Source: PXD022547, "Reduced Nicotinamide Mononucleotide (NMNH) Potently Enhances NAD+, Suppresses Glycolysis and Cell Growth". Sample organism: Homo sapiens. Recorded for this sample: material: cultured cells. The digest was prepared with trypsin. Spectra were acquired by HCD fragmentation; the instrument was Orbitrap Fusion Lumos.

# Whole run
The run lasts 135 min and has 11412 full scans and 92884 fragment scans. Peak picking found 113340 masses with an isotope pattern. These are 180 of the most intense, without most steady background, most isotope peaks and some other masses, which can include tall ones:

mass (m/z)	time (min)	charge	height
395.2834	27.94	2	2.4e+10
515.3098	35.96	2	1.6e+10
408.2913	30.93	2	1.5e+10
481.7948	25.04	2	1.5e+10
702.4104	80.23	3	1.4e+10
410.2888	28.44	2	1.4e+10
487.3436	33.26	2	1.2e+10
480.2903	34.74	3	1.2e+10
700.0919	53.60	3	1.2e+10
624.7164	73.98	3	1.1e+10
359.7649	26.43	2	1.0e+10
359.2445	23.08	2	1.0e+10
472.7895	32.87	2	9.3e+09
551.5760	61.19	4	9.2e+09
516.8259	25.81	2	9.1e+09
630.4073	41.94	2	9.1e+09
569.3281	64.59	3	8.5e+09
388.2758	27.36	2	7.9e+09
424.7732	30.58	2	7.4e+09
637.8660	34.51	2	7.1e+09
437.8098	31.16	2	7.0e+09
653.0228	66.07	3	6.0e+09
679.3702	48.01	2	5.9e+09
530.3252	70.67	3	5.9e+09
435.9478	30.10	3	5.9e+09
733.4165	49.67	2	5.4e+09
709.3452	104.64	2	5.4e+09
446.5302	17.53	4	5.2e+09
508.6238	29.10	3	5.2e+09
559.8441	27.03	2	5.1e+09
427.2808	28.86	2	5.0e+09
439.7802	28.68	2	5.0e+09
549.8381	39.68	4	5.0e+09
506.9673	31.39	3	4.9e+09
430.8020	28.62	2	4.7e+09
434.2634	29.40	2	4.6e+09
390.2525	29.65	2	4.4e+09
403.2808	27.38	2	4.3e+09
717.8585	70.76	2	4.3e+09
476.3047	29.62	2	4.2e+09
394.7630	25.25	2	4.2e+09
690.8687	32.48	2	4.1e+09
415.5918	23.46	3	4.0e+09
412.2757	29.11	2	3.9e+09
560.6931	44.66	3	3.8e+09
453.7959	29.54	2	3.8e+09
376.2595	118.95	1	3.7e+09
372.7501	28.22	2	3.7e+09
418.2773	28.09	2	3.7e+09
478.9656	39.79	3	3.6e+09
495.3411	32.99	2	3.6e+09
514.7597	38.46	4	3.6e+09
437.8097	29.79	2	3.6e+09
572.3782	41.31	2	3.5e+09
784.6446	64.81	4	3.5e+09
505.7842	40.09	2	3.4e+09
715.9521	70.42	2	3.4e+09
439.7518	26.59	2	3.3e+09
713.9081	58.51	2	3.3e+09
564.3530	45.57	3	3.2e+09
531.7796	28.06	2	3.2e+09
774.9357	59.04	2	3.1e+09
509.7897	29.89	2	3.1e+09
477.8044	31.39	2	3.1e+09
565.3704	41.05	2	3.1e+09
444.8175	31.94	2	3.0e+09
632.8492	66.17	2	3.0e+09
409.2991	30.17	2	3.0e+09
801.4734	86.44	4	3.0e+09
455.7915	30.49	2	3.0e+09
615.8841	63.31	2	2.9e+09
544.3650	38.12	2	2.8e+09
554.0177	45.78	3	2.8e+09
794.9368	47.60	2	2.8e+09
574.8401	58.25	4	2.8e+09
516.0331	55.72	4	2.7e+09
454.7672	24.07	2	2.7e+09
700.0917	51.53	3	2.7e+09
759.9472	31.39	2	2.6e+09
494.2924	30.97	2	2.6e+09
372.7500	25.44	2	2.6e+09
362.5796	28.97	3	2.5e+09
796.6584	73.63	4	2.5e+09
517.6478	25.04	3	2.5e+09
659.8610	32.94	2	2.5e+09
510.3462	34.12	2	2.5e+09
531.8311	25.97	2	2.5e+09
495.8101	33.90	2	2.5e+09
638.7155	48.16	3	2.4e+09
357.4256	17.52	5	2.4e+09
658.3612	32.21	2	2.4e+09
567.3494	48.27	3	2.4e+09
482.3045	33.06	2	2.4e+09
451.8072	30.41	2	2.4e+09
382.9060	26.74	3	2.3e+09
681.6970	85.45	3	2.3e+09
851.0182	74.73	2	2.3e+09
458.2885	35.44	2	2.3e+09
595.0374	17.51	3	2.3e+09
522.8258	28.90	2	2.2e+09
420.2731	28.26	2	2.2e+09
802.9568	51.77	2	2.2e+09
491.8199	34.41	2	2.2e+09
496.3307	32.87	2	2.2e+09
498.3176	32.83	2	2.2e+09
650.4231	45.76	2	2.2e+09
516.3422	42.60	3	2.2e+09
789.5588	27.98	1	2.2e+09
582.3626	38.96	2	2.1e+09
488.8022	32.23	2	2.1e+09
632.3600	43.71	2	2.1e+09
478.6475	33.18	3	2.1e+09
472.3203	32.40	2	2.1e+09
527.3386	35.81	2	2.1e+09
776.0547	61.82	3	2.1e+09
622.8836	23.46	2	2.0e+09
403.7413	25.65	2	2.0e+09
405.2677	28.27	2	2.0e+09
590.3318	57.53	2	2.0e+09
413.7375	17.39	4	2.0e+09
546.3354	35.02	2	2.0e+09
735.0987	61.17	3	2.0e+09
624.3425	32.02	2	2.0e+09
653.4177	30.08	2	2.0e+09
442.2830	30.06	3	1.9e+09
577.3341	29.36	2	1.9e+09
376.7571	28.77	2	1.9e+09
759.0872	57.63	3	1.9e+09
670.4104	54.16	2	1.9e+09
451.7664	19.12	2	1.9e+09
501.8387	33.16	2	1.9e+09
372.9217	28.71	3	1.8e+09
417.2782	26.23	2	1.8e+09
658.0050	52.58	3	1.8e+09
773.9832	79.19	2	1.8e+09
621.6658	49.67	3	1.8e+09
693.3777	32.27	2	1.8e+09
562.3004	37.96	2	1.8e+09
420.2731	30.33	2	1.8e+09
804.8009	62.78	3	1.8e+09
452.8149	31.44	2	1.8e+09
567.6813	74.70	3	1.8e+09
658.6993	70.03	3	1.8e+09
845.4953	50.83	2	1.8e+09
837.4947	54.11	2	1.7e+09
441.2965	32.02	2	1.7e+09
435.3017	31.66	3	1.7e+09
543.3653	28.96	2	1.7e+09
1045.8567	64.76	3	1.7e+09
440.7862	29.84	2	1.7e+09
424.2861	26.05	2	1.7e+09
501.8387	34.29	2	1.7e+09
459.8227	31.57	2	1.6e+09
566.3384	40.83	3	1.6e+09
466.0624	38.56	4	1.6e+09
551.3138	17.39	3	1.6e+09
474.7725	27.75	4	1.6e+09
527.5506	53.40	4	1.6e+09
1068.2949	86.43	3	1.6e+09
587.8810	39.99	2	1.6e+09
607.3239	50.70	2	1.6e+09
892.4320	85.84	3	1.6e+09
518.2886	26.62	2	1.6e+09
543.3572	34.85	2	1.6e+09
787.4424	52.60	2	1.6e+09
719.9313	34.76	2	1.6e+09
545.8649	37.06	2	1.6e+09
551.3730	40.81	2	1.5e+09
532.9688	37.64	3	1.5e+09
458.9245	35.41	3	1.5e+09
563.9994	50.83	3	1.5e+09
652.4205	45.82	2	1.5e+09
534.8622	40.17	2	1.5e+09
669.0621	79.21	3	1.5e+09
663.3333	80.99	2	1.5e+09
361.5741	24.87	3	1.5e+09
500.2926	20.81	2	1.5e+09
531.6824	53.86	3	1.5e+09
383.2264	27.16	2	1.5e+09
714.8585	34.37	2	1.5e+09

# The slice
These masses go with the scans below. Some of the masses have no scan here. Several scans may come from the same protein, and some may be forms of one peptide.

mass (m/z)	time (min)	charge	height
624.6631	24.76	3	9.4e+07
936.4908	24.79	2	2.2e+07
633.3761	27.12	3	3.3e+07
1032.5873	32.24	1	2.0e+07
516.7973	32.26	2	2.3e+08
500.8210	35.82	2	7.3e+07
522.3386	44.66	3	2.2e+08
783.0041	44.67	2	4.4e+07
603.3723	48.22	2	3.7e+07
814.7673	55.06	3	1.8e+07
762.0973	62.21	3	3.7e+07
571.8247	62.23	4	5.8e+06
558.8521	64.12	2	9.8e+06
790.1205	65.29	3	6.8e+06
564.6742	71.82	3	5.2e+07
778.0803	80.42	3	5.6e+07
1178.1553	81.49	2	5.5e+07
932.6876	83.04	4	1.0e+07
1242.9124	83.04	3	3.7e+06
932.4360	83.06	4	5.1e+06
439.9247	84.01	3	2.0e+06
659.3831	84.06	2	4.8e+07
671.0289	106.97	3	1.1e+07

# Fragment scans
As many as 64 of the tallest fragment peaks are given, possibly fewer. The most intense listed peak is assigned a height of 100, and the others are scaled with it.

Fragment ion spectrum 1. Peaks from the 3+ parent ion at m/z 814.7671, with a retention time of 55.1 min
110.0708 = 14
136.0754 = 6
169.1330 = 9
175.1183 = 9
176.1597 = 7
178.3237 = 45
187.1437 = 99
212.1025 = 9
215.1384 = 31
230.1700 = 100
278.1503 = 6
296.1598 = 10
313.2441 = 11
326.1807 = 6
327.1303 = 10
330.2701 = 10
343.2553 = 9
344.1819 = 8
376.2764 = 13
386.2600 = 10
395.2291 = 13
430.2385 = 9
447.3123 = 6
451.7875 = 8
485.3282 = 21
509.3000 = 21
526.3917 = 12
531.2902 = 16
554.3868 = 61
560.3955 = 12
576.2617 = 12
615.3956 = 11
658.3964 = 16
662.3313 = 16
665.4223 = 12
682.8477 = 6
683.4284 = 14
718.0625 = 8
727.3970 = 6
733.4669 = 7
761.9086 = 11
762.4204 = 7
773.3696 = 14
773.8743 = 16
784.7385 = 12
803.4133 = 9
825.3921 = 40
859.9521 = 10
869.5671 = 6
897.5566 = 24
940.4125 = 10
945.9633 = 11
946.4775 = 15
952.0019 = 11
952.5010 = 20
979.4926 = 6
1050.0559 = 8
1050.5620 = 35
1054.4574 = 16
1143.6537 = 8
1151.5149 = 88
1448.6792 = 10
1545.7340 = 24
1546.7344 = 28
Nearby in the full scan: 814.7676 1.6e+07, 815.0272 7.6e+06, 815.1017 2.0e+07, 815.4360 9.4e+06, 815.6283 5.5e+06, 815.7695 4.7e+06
Best candidate: TLEPVK[TMT6plex]PPTVPNDYMTSPAR, very high
Protein: Abl interactor 1 (ABI1, Q8IZP0)
Explained peaks:
  136.0754 Imm-Y
  175.1183 y1
  187.1437 a2
  212.1025 int(PN)
  215.1384 b2
  230.1700 intact tag
  278.1503 int(PPT-H2O)
  296.1598 int(PPT)
  326.1807 y3-NH3
  327.1303 int(PND)
  344.1819 b3
  395.2291 int(PPTV)
  430.2385 y4
  531.2902 y5
  554.3868 int(PVK[TMT6plex])
  576.2617 y10 2+
  662.3313 y6
  683.4284 int(EPVK[TMT6plex])
  773.3696 y14 2+
  773.8743 y14 2+ isotope
  825.3921 y7
  869.5671 a6
  897.5566 b6
  940.4125 y8
  952.0019 y15 2+
  952.5010 y15 2+ isotope
  1050.0559 y17 2+
  1050.5620 b17 2+
  1054.4574 y9
  1151.5149 y10
  1448.6792 y13
  1545.7340 y14
  1546.7344 y14 isotope

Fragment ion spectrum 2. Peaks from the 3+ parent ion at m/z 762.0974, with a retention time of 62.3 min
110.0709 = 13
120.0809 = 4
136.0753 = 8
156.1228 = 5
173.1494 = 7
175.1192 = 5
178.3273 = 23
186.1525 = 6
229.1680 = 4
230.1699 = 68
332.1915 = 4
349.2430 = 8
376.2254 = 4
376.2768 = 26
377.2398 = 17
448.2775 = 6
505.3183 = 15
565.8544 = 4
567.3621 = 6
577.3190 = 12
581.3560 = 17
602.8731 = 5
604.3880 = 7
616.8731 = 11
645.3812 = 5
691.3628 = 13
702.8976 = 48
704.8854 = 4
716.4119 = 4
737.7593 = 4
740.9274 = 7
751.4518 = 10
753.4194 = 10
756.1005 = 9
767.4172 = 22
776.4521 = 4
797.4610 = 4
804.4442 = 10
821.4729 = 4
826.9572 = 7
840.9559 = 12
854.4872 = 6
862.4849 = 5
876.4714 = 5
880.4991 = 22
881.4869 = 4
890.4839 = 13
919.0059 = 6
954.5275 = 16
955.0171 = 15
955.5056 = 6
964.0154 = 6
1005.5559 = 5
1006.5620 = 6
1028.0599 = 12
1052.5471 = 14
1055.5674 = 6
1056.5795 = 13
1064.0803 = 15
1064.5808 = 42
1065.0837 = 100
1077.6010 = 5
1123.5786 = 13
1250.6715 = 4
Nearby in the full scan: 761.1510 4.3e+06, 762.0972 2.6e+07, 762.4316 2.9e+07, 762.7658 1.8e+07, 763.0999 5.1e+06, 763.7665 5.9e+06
Best candidate: [TMT6plex]-FAENLK[TMT6plex]AGDEFVEK[TMT6plex], very high
Protein: Hydroxyacyl-coenzyme A dehydrogenase, mitochondrial (HADH, Q16836)
Explained peaks:
  120.0809 Imm-F
  230.1699 intact tag
  349.2430 a1
  376.2254 y4 2+
  376.2768 y1
  377.2398 b1
  448.2775 b2
  505.3183 y2
  577.3190 b3
  581.3560 b6 2+
  604.3880 y3
  616.8731 b7 2+
  645.3812 b8 2+
  691.3628 b4
  702.8976 b9 2+
  740.9274 y9 2+
  751.4518 y4
  756.1005 p-H2O 3+
  767.4172 b10 2+
  776.4521 a5
  797.4610 y10 2+
  804.4442 b5
  840.9559 b11 2+
  854.4872 y11 2+
  862.4849 y5-H2O
  880.4991 y5
  881.4869 b12-H2O 2+
  890.4839 b12 2+
  919.0059 y12 2+
  954.5275 y13 2+
  955.0171 b13 2+
  1052.5471 y7
  1123.5786 y8

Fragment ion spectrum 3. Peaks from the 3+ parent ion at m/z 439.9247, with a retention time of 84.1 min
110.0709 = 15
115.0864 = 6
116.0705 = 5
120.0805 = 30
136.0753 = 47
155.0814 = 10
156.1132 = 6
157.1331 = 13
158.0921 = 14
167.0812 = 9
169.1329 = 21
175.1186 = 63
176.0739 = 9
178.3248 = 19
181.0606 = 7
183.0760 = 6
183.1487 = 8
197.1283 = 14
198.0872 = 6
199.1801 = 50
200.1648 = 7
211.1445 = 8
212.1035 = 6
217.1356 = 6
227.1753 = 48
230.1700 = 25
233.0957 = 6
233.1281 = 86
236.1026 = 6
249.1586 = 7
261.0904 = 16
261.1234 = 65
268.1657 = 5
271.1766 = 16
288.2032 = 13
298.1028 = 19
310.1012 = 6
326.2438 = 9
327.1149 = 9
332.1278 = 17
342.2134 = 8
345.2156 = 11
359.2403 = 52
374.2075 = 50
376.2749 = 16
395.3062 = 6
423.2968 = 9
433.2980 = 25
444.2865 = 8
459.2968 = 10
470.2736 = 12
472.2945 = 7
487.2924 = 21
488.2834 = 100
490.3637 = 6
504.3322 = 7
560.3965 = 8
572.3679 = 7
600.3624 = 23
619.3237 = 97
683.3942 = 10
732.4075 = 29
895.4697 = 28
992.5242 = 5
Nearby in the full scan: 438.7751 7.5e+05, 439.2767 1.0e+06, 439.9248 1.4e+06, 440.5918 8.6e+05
Best candidate: LLVPYLMEAIR, very high
Protein: Hydroxyacyl-coenzyme A dehydrogenase, mitochondrial (HADH, Q16836)
Explained peaks:
  136.0753 Imm-Y
  158.0921 y1-NH3
  169.1329 int(VP-CO)
  175.1186 y1
  197.1283 int(VP)
  199.1801 a2
  227.1753 b2
  233.0957 int(ME-CO)
  233.1281 int(PY-CO)
  261.0904 int(ME)
  261.1234 int(PY)
  271.1766 y2-NH3
  288.2032 y2
  326.2438 b3
  332.1278 int(MEA)
  342.2134 y3-NH3
  359.2403 y3
  374.2075 int(PYL)
  423.2968 b4
  470.2736 y4-H2O
  488.2834 y4
  619.3237 y5
  732.4075 y6
  895.4697 y7
  992.5242 y8

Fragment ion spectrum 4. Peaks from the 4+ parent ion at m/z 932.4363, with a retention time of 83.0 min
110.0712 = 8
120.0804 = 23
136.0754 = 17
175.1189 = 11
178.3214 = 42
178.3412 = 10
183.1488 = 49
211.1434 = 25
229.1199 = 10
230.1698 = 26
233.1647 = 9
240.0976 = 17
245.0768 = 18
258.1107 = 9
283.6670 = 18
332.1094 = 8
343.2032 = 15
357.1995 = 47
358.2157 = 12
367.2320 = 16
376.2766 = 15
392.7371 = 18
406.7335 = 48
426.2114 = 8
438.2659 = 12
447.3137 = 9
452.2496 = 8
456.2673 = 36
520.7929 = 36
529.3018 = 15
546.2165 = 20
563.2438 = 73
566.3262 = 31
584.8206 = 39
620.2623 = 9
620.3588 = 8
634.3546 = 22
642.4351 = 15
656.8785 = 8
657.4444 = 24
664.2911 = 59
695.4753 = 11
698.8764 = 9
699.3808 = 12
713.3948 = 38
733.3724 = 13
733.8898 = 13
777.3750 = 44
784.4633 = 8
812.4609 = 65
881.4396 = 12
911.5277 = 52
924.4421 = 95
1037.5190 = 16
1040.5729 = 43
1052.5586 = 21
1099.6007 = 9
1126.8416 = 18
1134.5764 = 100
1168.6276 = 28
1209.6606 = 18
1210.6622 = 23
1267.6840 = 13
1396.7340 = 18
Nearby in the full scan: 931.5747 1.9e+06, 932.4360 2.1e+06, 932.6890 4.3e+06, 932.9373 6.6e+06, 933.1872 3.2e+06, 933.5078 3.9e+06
Best candidate: [TMT6plex]-HAQFVVEQVESYDEAGDSDEQPIFLTPC[Carbamidomethyl]MR, very high
Protein: DNA (cytosine-5)-methyltransferase 1 (DNMT1, P26358)
Explained peaks:
  110.0712 Imm-H
  120.0804 Imm-F
  136.0754 Imm-Y
  175.1189 y1
  183.1488 int(PI-CO)
  211.1434 int(PI)
  229.1199 int(VE)
  230.1698 intact tag
  240.0976 int(EQ-H2O)
  245.0768 int(DE)
  258.1107 int(EQ)
  283.6670 b3 2+
  332.1094 int(SDE)
  357.1995 b4 2+
  367.2320 b1
  406.7335 b5 2+
  438.2659 b2
  456.2673 b6 2+
  520.7929 b7 2+
  546.2165 y4-NH3
  563.2438 y4
  566.3262 b3
  584.8206 b8 2+
  634.3546 b9 2+
  664.2911 y5
  698.8764 b10 2+
  699.3808 b10 2+ isotope
  713.3948 b4
  777.3750 y6
  784.4633 a5
  812.4609 b5
  881.4396 b13 2+
  911.5277 b6
  924.4421 y7
  1037.5190 y8
  1040.5729 b7
  1134.5764 y9
  1168.6276 b8
  1267.6840 b9
  1396.7340 b10

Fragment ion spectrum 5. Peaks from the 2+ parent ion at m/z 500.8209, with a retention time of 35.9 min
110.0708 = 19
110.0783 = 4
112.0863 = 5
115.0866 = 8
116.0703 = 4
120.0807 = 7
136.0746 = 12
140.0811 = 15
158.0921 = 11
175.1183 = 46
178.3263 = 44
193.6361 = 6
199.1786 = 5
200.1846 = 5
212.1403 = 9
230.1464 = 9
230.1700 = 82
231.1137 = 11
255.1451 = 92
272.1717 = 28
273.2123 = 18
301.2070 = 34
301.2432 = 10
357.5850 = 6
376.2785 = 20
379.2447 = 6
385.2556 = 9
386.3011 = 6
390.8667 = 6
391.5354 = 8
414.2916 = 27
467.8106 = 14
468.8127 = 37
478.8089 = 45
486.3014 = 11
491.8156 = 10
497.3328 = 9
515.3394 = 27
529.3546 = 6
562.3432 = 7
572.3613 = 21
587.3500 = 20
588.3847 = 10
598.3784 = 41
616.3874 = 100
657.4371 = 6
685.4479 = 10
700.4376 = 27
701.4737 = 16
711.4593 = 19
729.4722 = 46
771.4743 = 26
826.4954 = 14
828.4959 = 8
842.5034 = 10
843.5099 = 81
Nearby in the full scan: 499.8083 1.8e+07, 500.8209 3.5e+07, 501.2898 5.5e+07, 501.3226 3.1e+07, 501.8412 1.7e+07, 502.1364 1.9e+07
Best candidate: [TMT6plex]-AITTLPR, very high
Protein: Crooked neck-like protein 1 (CRNKL1, Q9BZJ0)
Explained peaks:
  112.0863 Imm-R-NH3
  158.0921 y1-NH3
  175.1183 y1
  230.1700 intact tag
  255.1451 y2-NH3
  272.1717 y2
  273.2123 a1
  301.2070 b1
  385.2556 y3
  414.2916 b2
  486.3014 y4
  491.8156 p-H2O 2+
  497.3328 b3-H2O
  515.3394 b3
  587.3500 y5
  598.3784 b4-H2O
  616.3874 b4
  700.4376 y6
  701.4737 a5
  711.4593 b5-H2O
  729.4722 b5

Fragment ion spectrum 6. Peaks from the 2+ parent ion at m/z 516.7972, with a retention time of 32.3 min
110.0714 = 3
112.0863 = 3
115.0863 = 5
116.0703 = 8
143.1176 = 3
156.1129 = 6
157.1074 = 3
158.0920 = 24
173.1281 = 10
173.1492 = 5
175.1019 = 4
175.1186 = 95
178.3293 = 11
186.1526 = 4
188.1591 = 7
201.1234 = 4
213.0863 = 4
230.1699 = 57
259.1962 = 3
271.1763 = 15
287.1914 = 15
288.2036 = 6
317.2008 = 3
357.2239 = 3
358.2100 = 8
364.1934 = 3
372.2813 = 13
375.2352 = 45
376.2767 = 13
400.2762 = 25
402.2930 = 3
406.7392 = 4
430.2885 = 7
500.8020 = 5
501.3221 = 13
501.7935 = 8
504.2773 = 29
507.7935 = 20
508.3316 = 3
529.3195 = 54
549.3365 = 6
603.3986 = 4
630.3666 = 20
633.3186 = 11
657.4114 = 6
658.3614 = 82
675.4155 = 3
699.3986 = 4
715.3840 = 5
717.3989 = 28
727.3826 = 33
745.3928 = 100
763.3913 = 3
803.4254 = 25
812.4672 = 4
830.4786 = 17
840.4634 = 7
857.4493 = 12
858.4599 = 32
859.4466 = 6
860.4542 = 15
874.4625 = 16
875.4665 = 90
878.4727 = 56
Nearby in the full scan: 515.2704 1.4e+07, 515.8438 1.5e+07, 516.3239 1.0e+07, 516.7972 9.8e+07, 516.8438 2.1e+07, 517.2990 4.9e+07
Best candidate: [TMT6plex]-GIEESLR, high
Protein: Hydroxyacyl-coenzyme A dehydrogenase, mitochondrial (HADH, Q16836)
Explained peaks:
  112.0863 Imm-R-NH3
  157.1074 y1-H2O
  158.0920 y1-NH3
  173.1281 int(SL-CO)
  175.1186 y1
  201.1234 int(SL)
  230.1699 intact tag
  259.1962 a1
  271.1763 y2-NH3
  287.1914 b1
  288.2036 y2
  357.2239 y3-H2O
  358.2100 y3-NH3
  372.2813 a2
  375.2352 y3
  400.2762 b2
  501.3221 a3
  504.2773 y4
  507.7935 p-H2O 2+
  529.3195 b3
  630.3666 a4
  633.3186 y5
  658.3614 b4
  717.3989 a5
  727.3826 b5-H2O
  745.3928 b5
  840.4634 b6-H2O

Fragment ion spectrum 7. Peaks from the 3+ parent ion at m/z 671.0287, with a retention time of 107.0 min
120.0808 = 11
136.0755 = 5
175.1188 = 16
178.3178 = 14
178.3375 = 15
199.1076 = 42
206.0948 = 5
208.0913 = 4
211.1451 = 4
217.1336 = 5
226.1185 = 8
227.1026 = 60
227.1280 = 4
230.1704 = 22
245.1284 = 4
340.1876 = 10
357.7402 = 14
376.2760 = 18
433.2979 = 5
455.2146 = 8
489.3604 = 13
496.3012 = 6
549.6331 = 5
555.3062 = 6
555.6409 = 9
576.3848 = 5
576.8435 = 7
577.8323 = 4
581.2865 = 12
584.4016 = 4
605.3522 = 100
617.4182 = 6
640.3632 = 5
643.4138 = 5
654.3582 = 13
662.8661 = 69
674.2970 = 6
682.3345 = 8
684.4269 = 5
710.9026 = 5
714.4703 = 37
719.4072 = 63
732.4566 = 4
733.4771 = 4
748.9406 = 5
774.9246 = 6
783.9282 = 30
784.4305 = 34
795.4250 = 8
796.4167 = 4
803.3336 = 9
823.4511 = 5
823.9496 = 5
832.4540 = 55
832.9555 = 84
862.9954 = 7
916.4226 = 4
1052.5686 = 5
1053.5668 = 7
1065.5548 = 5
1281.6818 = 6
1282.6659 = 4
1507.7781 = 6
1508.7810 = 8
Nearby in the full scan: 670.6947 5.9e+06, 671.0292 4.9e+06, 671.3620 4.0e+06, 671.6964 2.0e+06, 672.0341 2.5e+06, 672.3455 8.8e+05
Best candidate: unidentified

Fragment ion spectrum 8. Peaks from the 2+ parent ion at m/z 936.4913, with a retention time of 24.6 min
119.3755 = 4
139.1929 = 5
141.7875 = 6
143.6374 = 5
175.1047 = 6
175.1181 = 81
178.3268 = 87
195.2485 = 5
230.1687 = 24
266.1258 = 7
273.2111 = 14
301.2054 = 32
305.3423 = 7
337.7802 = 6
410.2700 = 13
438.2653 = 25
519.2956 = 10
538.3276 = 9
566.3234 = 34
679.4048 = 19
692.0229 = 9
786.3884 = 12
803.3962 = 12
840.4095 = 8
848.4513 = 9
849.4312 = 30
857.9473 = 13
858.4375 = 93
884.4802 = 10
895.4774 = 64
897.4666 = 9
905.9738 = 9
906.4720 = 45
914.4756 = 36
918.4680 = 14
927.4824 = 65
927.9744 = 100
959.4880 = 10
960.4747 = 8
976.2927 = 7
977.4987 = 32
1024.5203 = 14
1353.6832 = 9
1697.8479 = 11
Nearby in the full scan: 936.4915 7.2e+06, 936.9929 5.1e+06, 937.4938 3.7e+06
Best candidate: [TMT6plex]-AHQITDESLESTRR, very high
Protein: Synaptosomal-associated protein 23 (SNAP23, O00161)
Explained peaks:
  175.1181 y1
  230.1687 intact tag
  266.1258 int(HQ)
  273.2111 a1
  301.2054 b1
  410.2700 a2
  438.2653 b2
  519.2956 y4
  538.3276 a3
  566.3234 b3
  679.4048 b4
  786.3884 y13 2+
  848.4513 y7
  849.4312 b13 2+
  895.4774 b6
  927.4824 p-H2O 2+
  927.9744 p-NH3 2+
  959.4880 y8-H2O
  960.4747 y8-NH3
  977.4987 y8
  1024.5203 b7
  1353.6832 b10
  1697.8479 b13

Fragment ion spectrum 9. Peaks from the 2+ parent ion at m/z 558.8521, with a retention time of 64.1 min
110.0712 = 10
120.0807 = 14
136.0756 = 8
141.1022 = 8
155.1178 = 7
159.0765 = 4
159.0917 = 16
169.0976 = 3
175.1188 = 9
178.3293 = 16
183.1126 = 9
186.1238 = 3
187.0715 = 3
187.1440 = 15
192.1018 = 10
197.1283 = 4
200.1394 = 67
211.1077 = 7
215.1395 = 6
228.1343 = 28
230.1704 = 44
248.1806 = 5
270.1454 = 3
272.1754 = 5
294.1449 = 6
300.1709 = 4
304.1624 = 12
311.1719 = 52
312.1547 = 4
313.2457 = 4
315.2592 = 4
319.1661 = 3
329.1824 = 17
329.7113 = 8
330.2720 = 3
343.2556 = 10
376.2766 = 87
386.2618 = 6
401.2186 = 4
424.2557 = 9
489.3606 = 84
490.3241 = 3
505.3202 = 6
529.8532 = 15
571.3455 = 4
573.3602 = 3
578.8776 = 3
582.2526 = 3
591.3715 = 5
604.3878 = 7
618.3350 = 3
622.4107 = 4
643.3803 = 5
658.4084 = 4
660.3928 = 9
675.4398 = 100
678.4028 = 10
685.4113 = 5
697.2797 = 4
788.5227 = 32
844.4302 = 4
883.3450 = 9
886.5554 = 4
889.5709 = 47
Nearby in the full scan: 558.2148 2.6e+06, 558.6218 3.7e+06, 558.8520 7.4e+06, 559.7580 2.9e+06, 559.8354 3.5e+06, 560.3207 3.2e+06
Best candidate: NITLWLK[TMT6plex], very high
Protein: Crooked neck-like protein 1 (CRNKL1, Q9BZJ0)
Explained peaks:
  159.0917 Imm-W
  187.1440 int(IT-CO)
  197.1283 int(IT-H2O)
  200.1394 a2
  211.1077 b2-NH3
  215.1395 int(IT)
  228.1343 b2
  230.1704 intact tag
  272.1754 int(LW-CO)
  300.1709 int(LW)
  311.1719 b3-H2O
  312.1547 b3-NH3
  329.1824 b3
  376.2766 y1
  401.2186 int(TLW)
  424.2557 b4-H2O
  489.3606 y2
  658.4084 y3-NH3
  675.4398 y3
  788.5227 y4
  889.5709 y5

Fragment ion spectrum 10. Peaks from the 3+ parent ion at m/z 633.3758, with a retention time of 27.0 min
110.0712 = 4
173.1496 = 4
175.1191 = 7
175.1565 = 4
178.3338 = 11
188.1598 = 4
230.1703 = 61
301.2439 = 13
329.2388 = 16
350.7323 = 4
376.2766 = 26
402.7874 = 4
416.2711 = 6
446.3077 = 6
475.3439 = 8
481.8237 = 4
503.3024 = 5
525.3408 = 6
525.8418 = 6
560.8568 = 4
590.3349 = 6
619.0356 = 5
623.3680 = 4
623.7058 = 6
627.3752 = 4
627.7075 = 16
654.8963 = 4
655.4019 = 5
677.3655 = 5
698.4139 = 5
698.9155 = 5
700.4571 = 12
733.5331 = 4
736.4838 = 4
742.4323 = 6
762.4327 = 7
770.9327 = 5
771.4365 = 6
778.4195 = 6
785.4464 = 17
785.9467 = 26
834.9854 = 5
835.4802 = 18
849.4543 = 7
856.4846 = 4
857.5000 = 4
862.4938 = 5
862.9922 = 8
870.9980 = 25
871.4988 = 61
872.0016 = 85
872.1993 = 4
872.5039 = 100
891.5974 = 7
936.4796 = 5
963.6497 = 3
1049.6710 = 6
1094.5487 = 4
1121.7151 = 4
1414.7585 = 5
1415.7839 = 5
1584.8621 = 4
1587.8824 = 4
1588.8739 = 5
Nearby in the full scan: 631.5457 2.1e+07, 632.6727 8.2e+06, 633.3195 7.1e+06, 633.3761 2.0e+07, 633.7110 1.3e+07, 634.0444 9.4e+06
Best candidate: [TMT6plex]-VSSSSTASASAK[TMT6plex]K[TMT6plex], very high
Protein: Hydroxyacyl-coenzyme A dehydrogenase, mitochondrial (HADH, Q16836)
Explained peaks:
  230.1703 intact tag
  301.2439 a1
  329.2388 b1
  376.2766 y1
  402.7874 y3 2+
  416.2711 b2
  446.3077 y4 2+
  481.8237 y5 2+
  503.3024 b3
  525.3408 y6 2+
  525.8418 y6 2+ isotope
  560.8568 y7 2+
  590.3349 b4
  627.3752 p-H2O 3+
  627.7075 p-NH3 3+
  654.8963 y9 2+
  655.4019 y9 2+ isotope
  677.3655 b5
  698.4139 y10 2+
  698.9155 y10 2+ isotope
  733.5331 y2
  778.4195 b6
  785.4464 y12 2+
  785.9467 y12 2+ isotope
  849.4543 b7
  891.5974 y4
  936.4796 b8
  1049.6710 y6
  1094.5487 b10

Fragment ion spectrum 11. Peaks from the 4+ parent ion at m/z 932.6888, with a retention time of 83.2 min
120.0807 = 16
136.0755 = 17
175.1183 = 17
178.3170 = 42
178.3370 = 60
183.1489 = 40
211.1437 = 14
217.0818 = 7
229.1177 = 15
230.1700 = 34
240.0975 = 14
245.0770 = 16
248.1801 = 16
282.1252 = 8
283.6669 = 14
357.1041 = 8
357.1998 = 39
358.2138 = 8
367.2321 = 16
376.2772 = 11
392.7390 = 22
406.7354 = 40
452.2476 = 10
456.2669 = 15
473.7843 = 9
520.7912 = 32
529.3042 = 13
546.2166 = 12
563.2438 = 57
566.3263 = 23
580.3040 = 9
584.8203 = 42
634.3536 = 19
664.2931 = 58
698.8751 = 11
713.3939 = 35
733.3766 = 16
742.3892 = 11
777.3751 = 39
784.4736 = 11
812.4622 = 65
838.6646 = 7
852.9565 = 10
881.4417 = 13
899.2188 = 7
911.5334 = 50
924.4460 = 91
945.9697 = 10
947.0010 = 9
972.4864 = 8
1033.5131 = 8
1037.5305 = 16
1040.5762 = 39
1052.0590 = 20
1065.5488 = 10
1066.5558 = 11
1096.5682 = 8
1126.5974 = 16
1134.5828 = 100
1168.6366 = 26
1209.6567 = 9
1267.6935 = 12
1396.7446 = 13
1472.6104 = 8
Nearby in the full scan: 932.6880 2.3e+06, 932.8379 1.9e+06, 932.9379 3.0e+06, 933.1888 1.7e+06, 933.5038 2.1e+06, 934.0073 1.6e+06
Best candidate: [TMT6plex]-HAQFVVEQVESYDEAGDSDEQPIFLTPC[Carbamidomethyl]MR as its M+1 isotope, very high
Protein: DNA (cytosine-5)-methyltransferase 1 (DNMT1, P26358)
Explained peaks:
  120.0807 Imm-F
  136.0755 Imm-Y
  175.1183 y1
  183.1489 int(PI-CO)
  211.1437 int(PI)
  217.0818 int(ES)
  229.1177 int(VE)
  230.1700 intact tag
  245.0770 int(DE)
  282.1252 y4 2+
  283.6669 b3 2+
  357.1998 b4 2+
  358.2138 int(PIF)
  367.2321 b1
  406.7354 b5 2+
  456.2669 b6 2+
  520.7912 b7 2+
  546.2166 y4-NH3
  563.2438 y4
  566.3263 b3
  584.8203 b8 2+
  634.3536 b9 2+
  664.2931 y5
  698.8751 b10 2+
  713.3939 b4
  742.3892 b11 2+
  777.3751 y6
  784.4736 a5
  812.4622 b5
  881.4417 b13 2+
  911.5334 b6
  924.4460 y7
  1037.5305 y8
  1040.5762 b7
  1134.5828 y9
  1168.6366 b8
  1267.6935 b9
  1396.7446 b10

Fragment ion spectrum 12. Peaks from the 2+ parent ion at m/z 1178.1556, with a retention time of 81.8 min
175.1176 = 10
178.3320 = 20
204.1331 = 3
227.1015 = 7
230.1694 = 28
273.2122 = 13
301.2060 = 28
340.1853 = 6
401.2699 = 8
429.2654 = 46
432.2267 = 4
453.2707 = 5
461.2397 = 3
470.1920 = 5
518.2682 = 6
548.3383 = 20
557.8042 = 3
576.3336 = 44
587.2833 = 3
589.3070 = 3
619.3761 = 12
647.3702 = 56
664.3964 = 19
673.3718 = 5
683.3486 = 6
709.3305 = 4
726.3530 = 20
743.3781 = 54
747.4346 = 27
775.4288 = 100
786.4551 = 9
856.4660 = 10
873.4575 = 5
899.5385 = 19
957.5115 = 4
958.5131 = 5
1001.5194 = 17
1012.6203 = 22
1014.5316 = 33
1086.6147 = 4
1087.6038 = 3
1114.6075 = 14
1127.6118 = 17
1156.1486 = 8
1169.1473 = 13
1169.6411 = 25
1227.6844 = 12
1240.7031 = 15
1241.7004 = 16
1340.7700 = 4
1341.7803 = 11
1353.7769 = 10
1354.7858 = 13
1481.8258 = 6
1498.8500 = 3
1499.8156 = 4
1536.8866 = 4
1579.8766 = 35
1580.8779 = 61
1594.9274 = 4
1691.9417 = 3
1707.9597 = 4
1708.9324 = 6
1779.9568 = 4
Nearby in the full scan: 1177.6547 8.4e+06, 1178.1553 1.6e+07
Best candidate: no confident match

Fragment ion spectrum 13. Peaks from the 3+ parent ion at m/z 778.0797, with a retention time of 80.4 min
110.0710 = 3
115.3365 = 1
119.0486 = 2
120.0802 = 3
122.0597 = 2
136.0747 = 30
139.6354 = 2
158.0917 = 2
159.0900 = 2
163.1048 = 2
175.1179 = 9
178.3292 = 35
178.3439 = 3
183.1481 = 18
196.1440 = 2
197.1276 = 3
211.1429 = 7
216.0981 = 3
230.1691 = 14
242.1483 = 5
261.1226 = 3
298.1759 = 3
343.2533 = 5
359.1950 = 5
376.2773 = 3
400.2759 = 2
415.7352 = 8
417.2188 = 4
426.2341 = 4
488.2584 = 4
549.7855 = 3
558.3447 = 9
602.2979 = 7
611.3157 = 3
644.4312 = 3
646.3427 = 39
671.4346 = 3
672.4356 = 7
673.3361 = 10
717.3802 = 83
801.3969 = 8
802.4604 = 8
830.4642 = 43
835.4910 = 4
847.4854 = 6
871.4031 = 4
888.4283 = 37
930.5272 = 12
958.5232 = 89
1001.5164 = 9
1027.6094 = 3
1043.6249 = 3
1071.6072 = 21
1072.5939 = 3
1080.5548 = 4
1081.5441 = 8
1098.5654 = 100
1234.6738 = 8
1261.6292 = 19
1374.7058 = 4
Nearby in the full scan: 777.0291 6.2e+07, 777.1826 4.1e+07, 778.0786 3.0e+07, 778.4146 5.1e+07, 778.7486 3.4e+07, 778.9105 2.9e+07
Best candidate: [TMT6plex]-IGMDALQIYPISQANANQR, very high
Protein: Pre-mRNA-splicing factor ATP-dependent RNA helicase PRP16 (DHX38, Q92620)
Explained peaks:
  136.0747 Imm-Y
  158.0917 y1-NH3
  175.1179 y1
  183.1481 int(PI-CO)
  211.1429 int(PI)
  216.0981 int(SQ)
  230.1691 intact tag
  242.1483 int(LQ)
  261.1226 int(YP)
  298.1759 int(PIS)
  343.2533 b1
  400.2759 b2
  417.2188 y3
  426.2341 int(PISQ)
  488.2584 y4
  549.7855 y10 2+
  602.2979 y5
  611.3157 int(PISQAN)
  646.3427 b4
  673.3361 y6
  717.3802 b5
  801.3969 y7
  830.4642 b6
  871.4031 y8-NH3
  888.4283 y8
  930.5272 a7
  958.5232 b7
  1001.5164 y9
  1071.6072 b8
  1080.5548 y10-H2O
  1081.5441 y10-NH3
  1098.5654 y10
  1234.6738 b9
  1261.6292 y11
  1374.7058 y12

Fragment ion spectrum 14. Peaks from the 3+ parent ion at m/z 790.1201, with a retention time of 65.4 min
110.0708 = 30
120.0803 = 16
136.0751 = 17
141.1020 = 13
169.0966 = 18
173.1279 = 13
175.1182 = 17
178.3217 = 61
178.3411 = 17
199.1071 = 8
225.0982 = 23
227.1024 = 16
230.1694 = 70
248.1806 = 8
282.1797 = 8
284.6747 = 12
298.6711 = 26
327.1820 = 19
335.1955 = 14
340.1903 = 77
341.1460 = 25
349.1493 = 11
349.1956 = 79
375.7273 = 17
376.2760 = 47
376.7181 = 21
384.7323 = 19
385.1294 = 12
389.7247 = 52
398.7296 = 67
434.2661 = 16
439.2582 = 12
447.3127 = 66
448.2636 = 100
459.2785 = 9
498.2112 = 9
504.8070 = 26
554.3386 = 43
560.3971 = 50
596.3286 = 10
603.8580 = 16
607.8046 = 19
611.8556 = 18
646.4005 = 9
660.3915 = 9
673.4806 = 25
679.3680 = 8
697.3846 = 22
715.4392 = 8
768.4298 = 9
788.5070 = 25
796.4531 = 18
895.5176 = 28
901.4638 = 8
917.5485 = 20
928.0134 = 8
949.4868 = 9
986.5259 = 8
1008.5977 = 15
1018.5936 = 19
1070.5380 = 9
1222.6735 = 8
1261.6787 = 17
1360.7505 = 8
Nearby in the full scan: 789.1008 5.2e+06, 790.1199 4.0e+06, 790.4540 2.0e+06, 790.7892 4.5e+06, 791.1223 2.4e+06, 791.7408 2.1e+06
Best candidate: [TMT6plex]-ATGHTVVLVDQTEDILAK[TMT6plex], very high
Protein: Hydroxyacyl-coenzyme A dehydrogenase, mitochondrial (HADH, Q16836)
Explained peaks:
  110.0708 Imm-H
  230.1694 intact tag
  298.6711 b4 2+
  340.1903 b5-H2O 2+
  349.1956 b5 2+
  376.2760 y1
  389.7247 b6-H2O 2+
  398.7296 b6 2+
  439.2582 b7-H2O 2+
  447.3127 y2
  448.2636 b7 2+
  459.2785 b3
  504.8070 b8 2+
  554.3386 b9 2+
  560.3971 y3
  596.3286 b4
  611.8556 b10 2+
  673.4806 y4
  679.3680 b5-H2O
  697.3846 b5
  788.5070 y5
  796.4531 b6
  895.5176 b7
  917.5485 y6
  1008.5977 b8
  1018.5936 y7
  1261.6787 y9
  1360.7505 y10

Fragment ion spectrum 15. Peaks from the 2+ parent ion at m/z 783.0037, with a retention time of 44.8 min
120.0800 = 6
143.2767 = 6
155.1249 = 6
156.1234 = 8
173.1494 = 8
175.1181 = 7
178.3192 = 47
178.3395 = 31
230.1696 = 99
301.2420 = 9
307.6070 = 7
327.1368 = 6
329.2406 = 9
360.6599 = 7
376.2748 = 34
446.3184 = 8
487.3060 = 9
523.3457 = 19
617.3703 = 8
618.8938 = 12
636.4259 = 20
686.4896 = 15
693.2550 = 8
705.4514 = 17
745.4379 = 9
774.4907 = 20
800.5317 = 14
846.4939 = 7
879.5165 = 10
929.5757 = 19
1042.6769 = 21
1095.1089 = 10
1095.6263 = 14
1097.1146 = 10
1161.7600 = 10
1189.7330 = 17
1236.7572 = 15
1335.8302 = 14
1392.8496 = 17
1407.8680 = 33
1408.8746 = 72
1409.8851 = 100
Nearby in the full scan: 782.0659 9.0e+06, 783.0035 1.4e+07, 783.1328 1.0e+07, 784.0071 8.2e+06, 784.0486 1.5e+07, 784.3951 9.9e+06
Best candidate: [TMT6plex]-VK[TMT6plex]NELFK[TMT6plex], very high
Protein: Hydroxyacyl-coenzyme A dehydrogenase, mitochondrial (HADH, Q16836)
Explained peaks:
  120.0800 Imm-F
  230.1696 intact tag
  301.2420 a1
  329.2406 b1
  376.2748 y1
  523.3457 y2
  618.8938 y6 2+
  636.4259 y3
  686.4896 b2
  774.4907 p-NH3 2+
  800.5317 b3
  879.5165 y5
  929.5757 b4
  1042.6769 b5
  1189.7330 b6
  1236.7572 y6

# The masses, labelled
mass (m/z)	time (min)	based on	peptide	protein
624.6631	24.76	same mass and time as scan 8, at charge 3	[TMT6plex]-AHQITDESLESTRR	SNAP23
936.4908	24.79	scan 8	[TMT6plex]-AHQITDESLESTRR	SNAP23
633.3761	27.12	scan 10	[TMT6plex]-VSSSSTASASAK[TMT6plex]K[TMT6plex]	HADH
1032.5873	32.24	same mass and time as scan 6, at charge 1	[TMT6plex]-GIEESLR	HADH
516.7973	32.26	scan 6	[TMT6plex]-GIEESLR	HADH
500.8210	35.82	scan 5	[TMT6plex]-AITTLPR	CRNKL1
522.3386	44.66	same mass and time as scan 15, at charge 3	[TMT6plex]-VK[TMT6plex]NELFK[TMT6plex]	HADH
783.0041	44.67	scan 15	[TMT6plex]-VK[TMT6plex]NELFK[TMT6plex]	HADH
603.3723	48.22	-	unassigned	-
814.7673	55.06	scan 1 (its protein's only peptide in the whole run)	TLEPVK[TMT6plex]PPTVPNDYMTSPAR	ABI1 (rests on one peptide)
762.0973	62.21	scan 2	[TMT6plex]-FAENLK[TMT6plex]AGDEFVEK[TMT6plex]	HADH
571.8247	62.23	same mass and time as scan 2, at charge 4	[TMT6plex]-FAENLK[TMT6plex]AGDEFVEK[TMT6plex]	HADH
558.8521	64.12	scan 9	NITLWLK[TMT6plex]	CRNKL1
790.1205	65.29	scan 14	[TMT6plex]-ATGHTVVLVDQTEDILAK[TMT6plex]	HADH
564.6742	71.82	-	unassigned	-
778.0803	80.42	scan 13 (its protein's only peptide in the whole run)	[TMT6plex]-IGMDALQIYPISQANANQR	DHX38 (rests on one peptide)
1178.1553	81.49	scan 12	unassigned	-
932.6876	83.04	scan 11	[TMT6plex]-HAQFVVEQVESYDEAGDSDEQPIFLTPC[Carbamidomethyl]MR as its M+1 isotope	DNMT1
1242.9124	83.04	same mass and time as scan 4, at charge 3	[TMT6plex]-HAQFVVEQVESYDEAGDSDEQPIFLTPC[Carbamidomethyl]MR	DNMT1
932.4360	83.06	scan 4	[TMT6plex]-HAQFVVEQVESYDEAGDSDEQPIFLTPC[Carbamidomethyl]MR	DNMT1
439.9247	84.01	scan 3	LLVPYLMEAIR	HADH
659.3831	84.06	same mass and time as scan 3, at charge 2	LLVPYLMEAIR	HADH
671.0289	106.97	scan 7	unassigned	-

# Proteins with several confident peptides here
- Scans 2, 3, 6, 10, 14 and 15: 6 peptides of Hydroxyacyl-coenzyme A dehydrogenase, mitochondrial (HADH, Q16836). These scans cover residues 12-24, 48-65, 69-75, 82-95, 126-132 and 222-232 of its 314 residues.
- Scans 5 and 9: 2 peptides of Crooked neck-like protein 1 (CRNKL1, Q9BZJ0). These scans cover residues 275-281 and 302-308 of its 848 residues.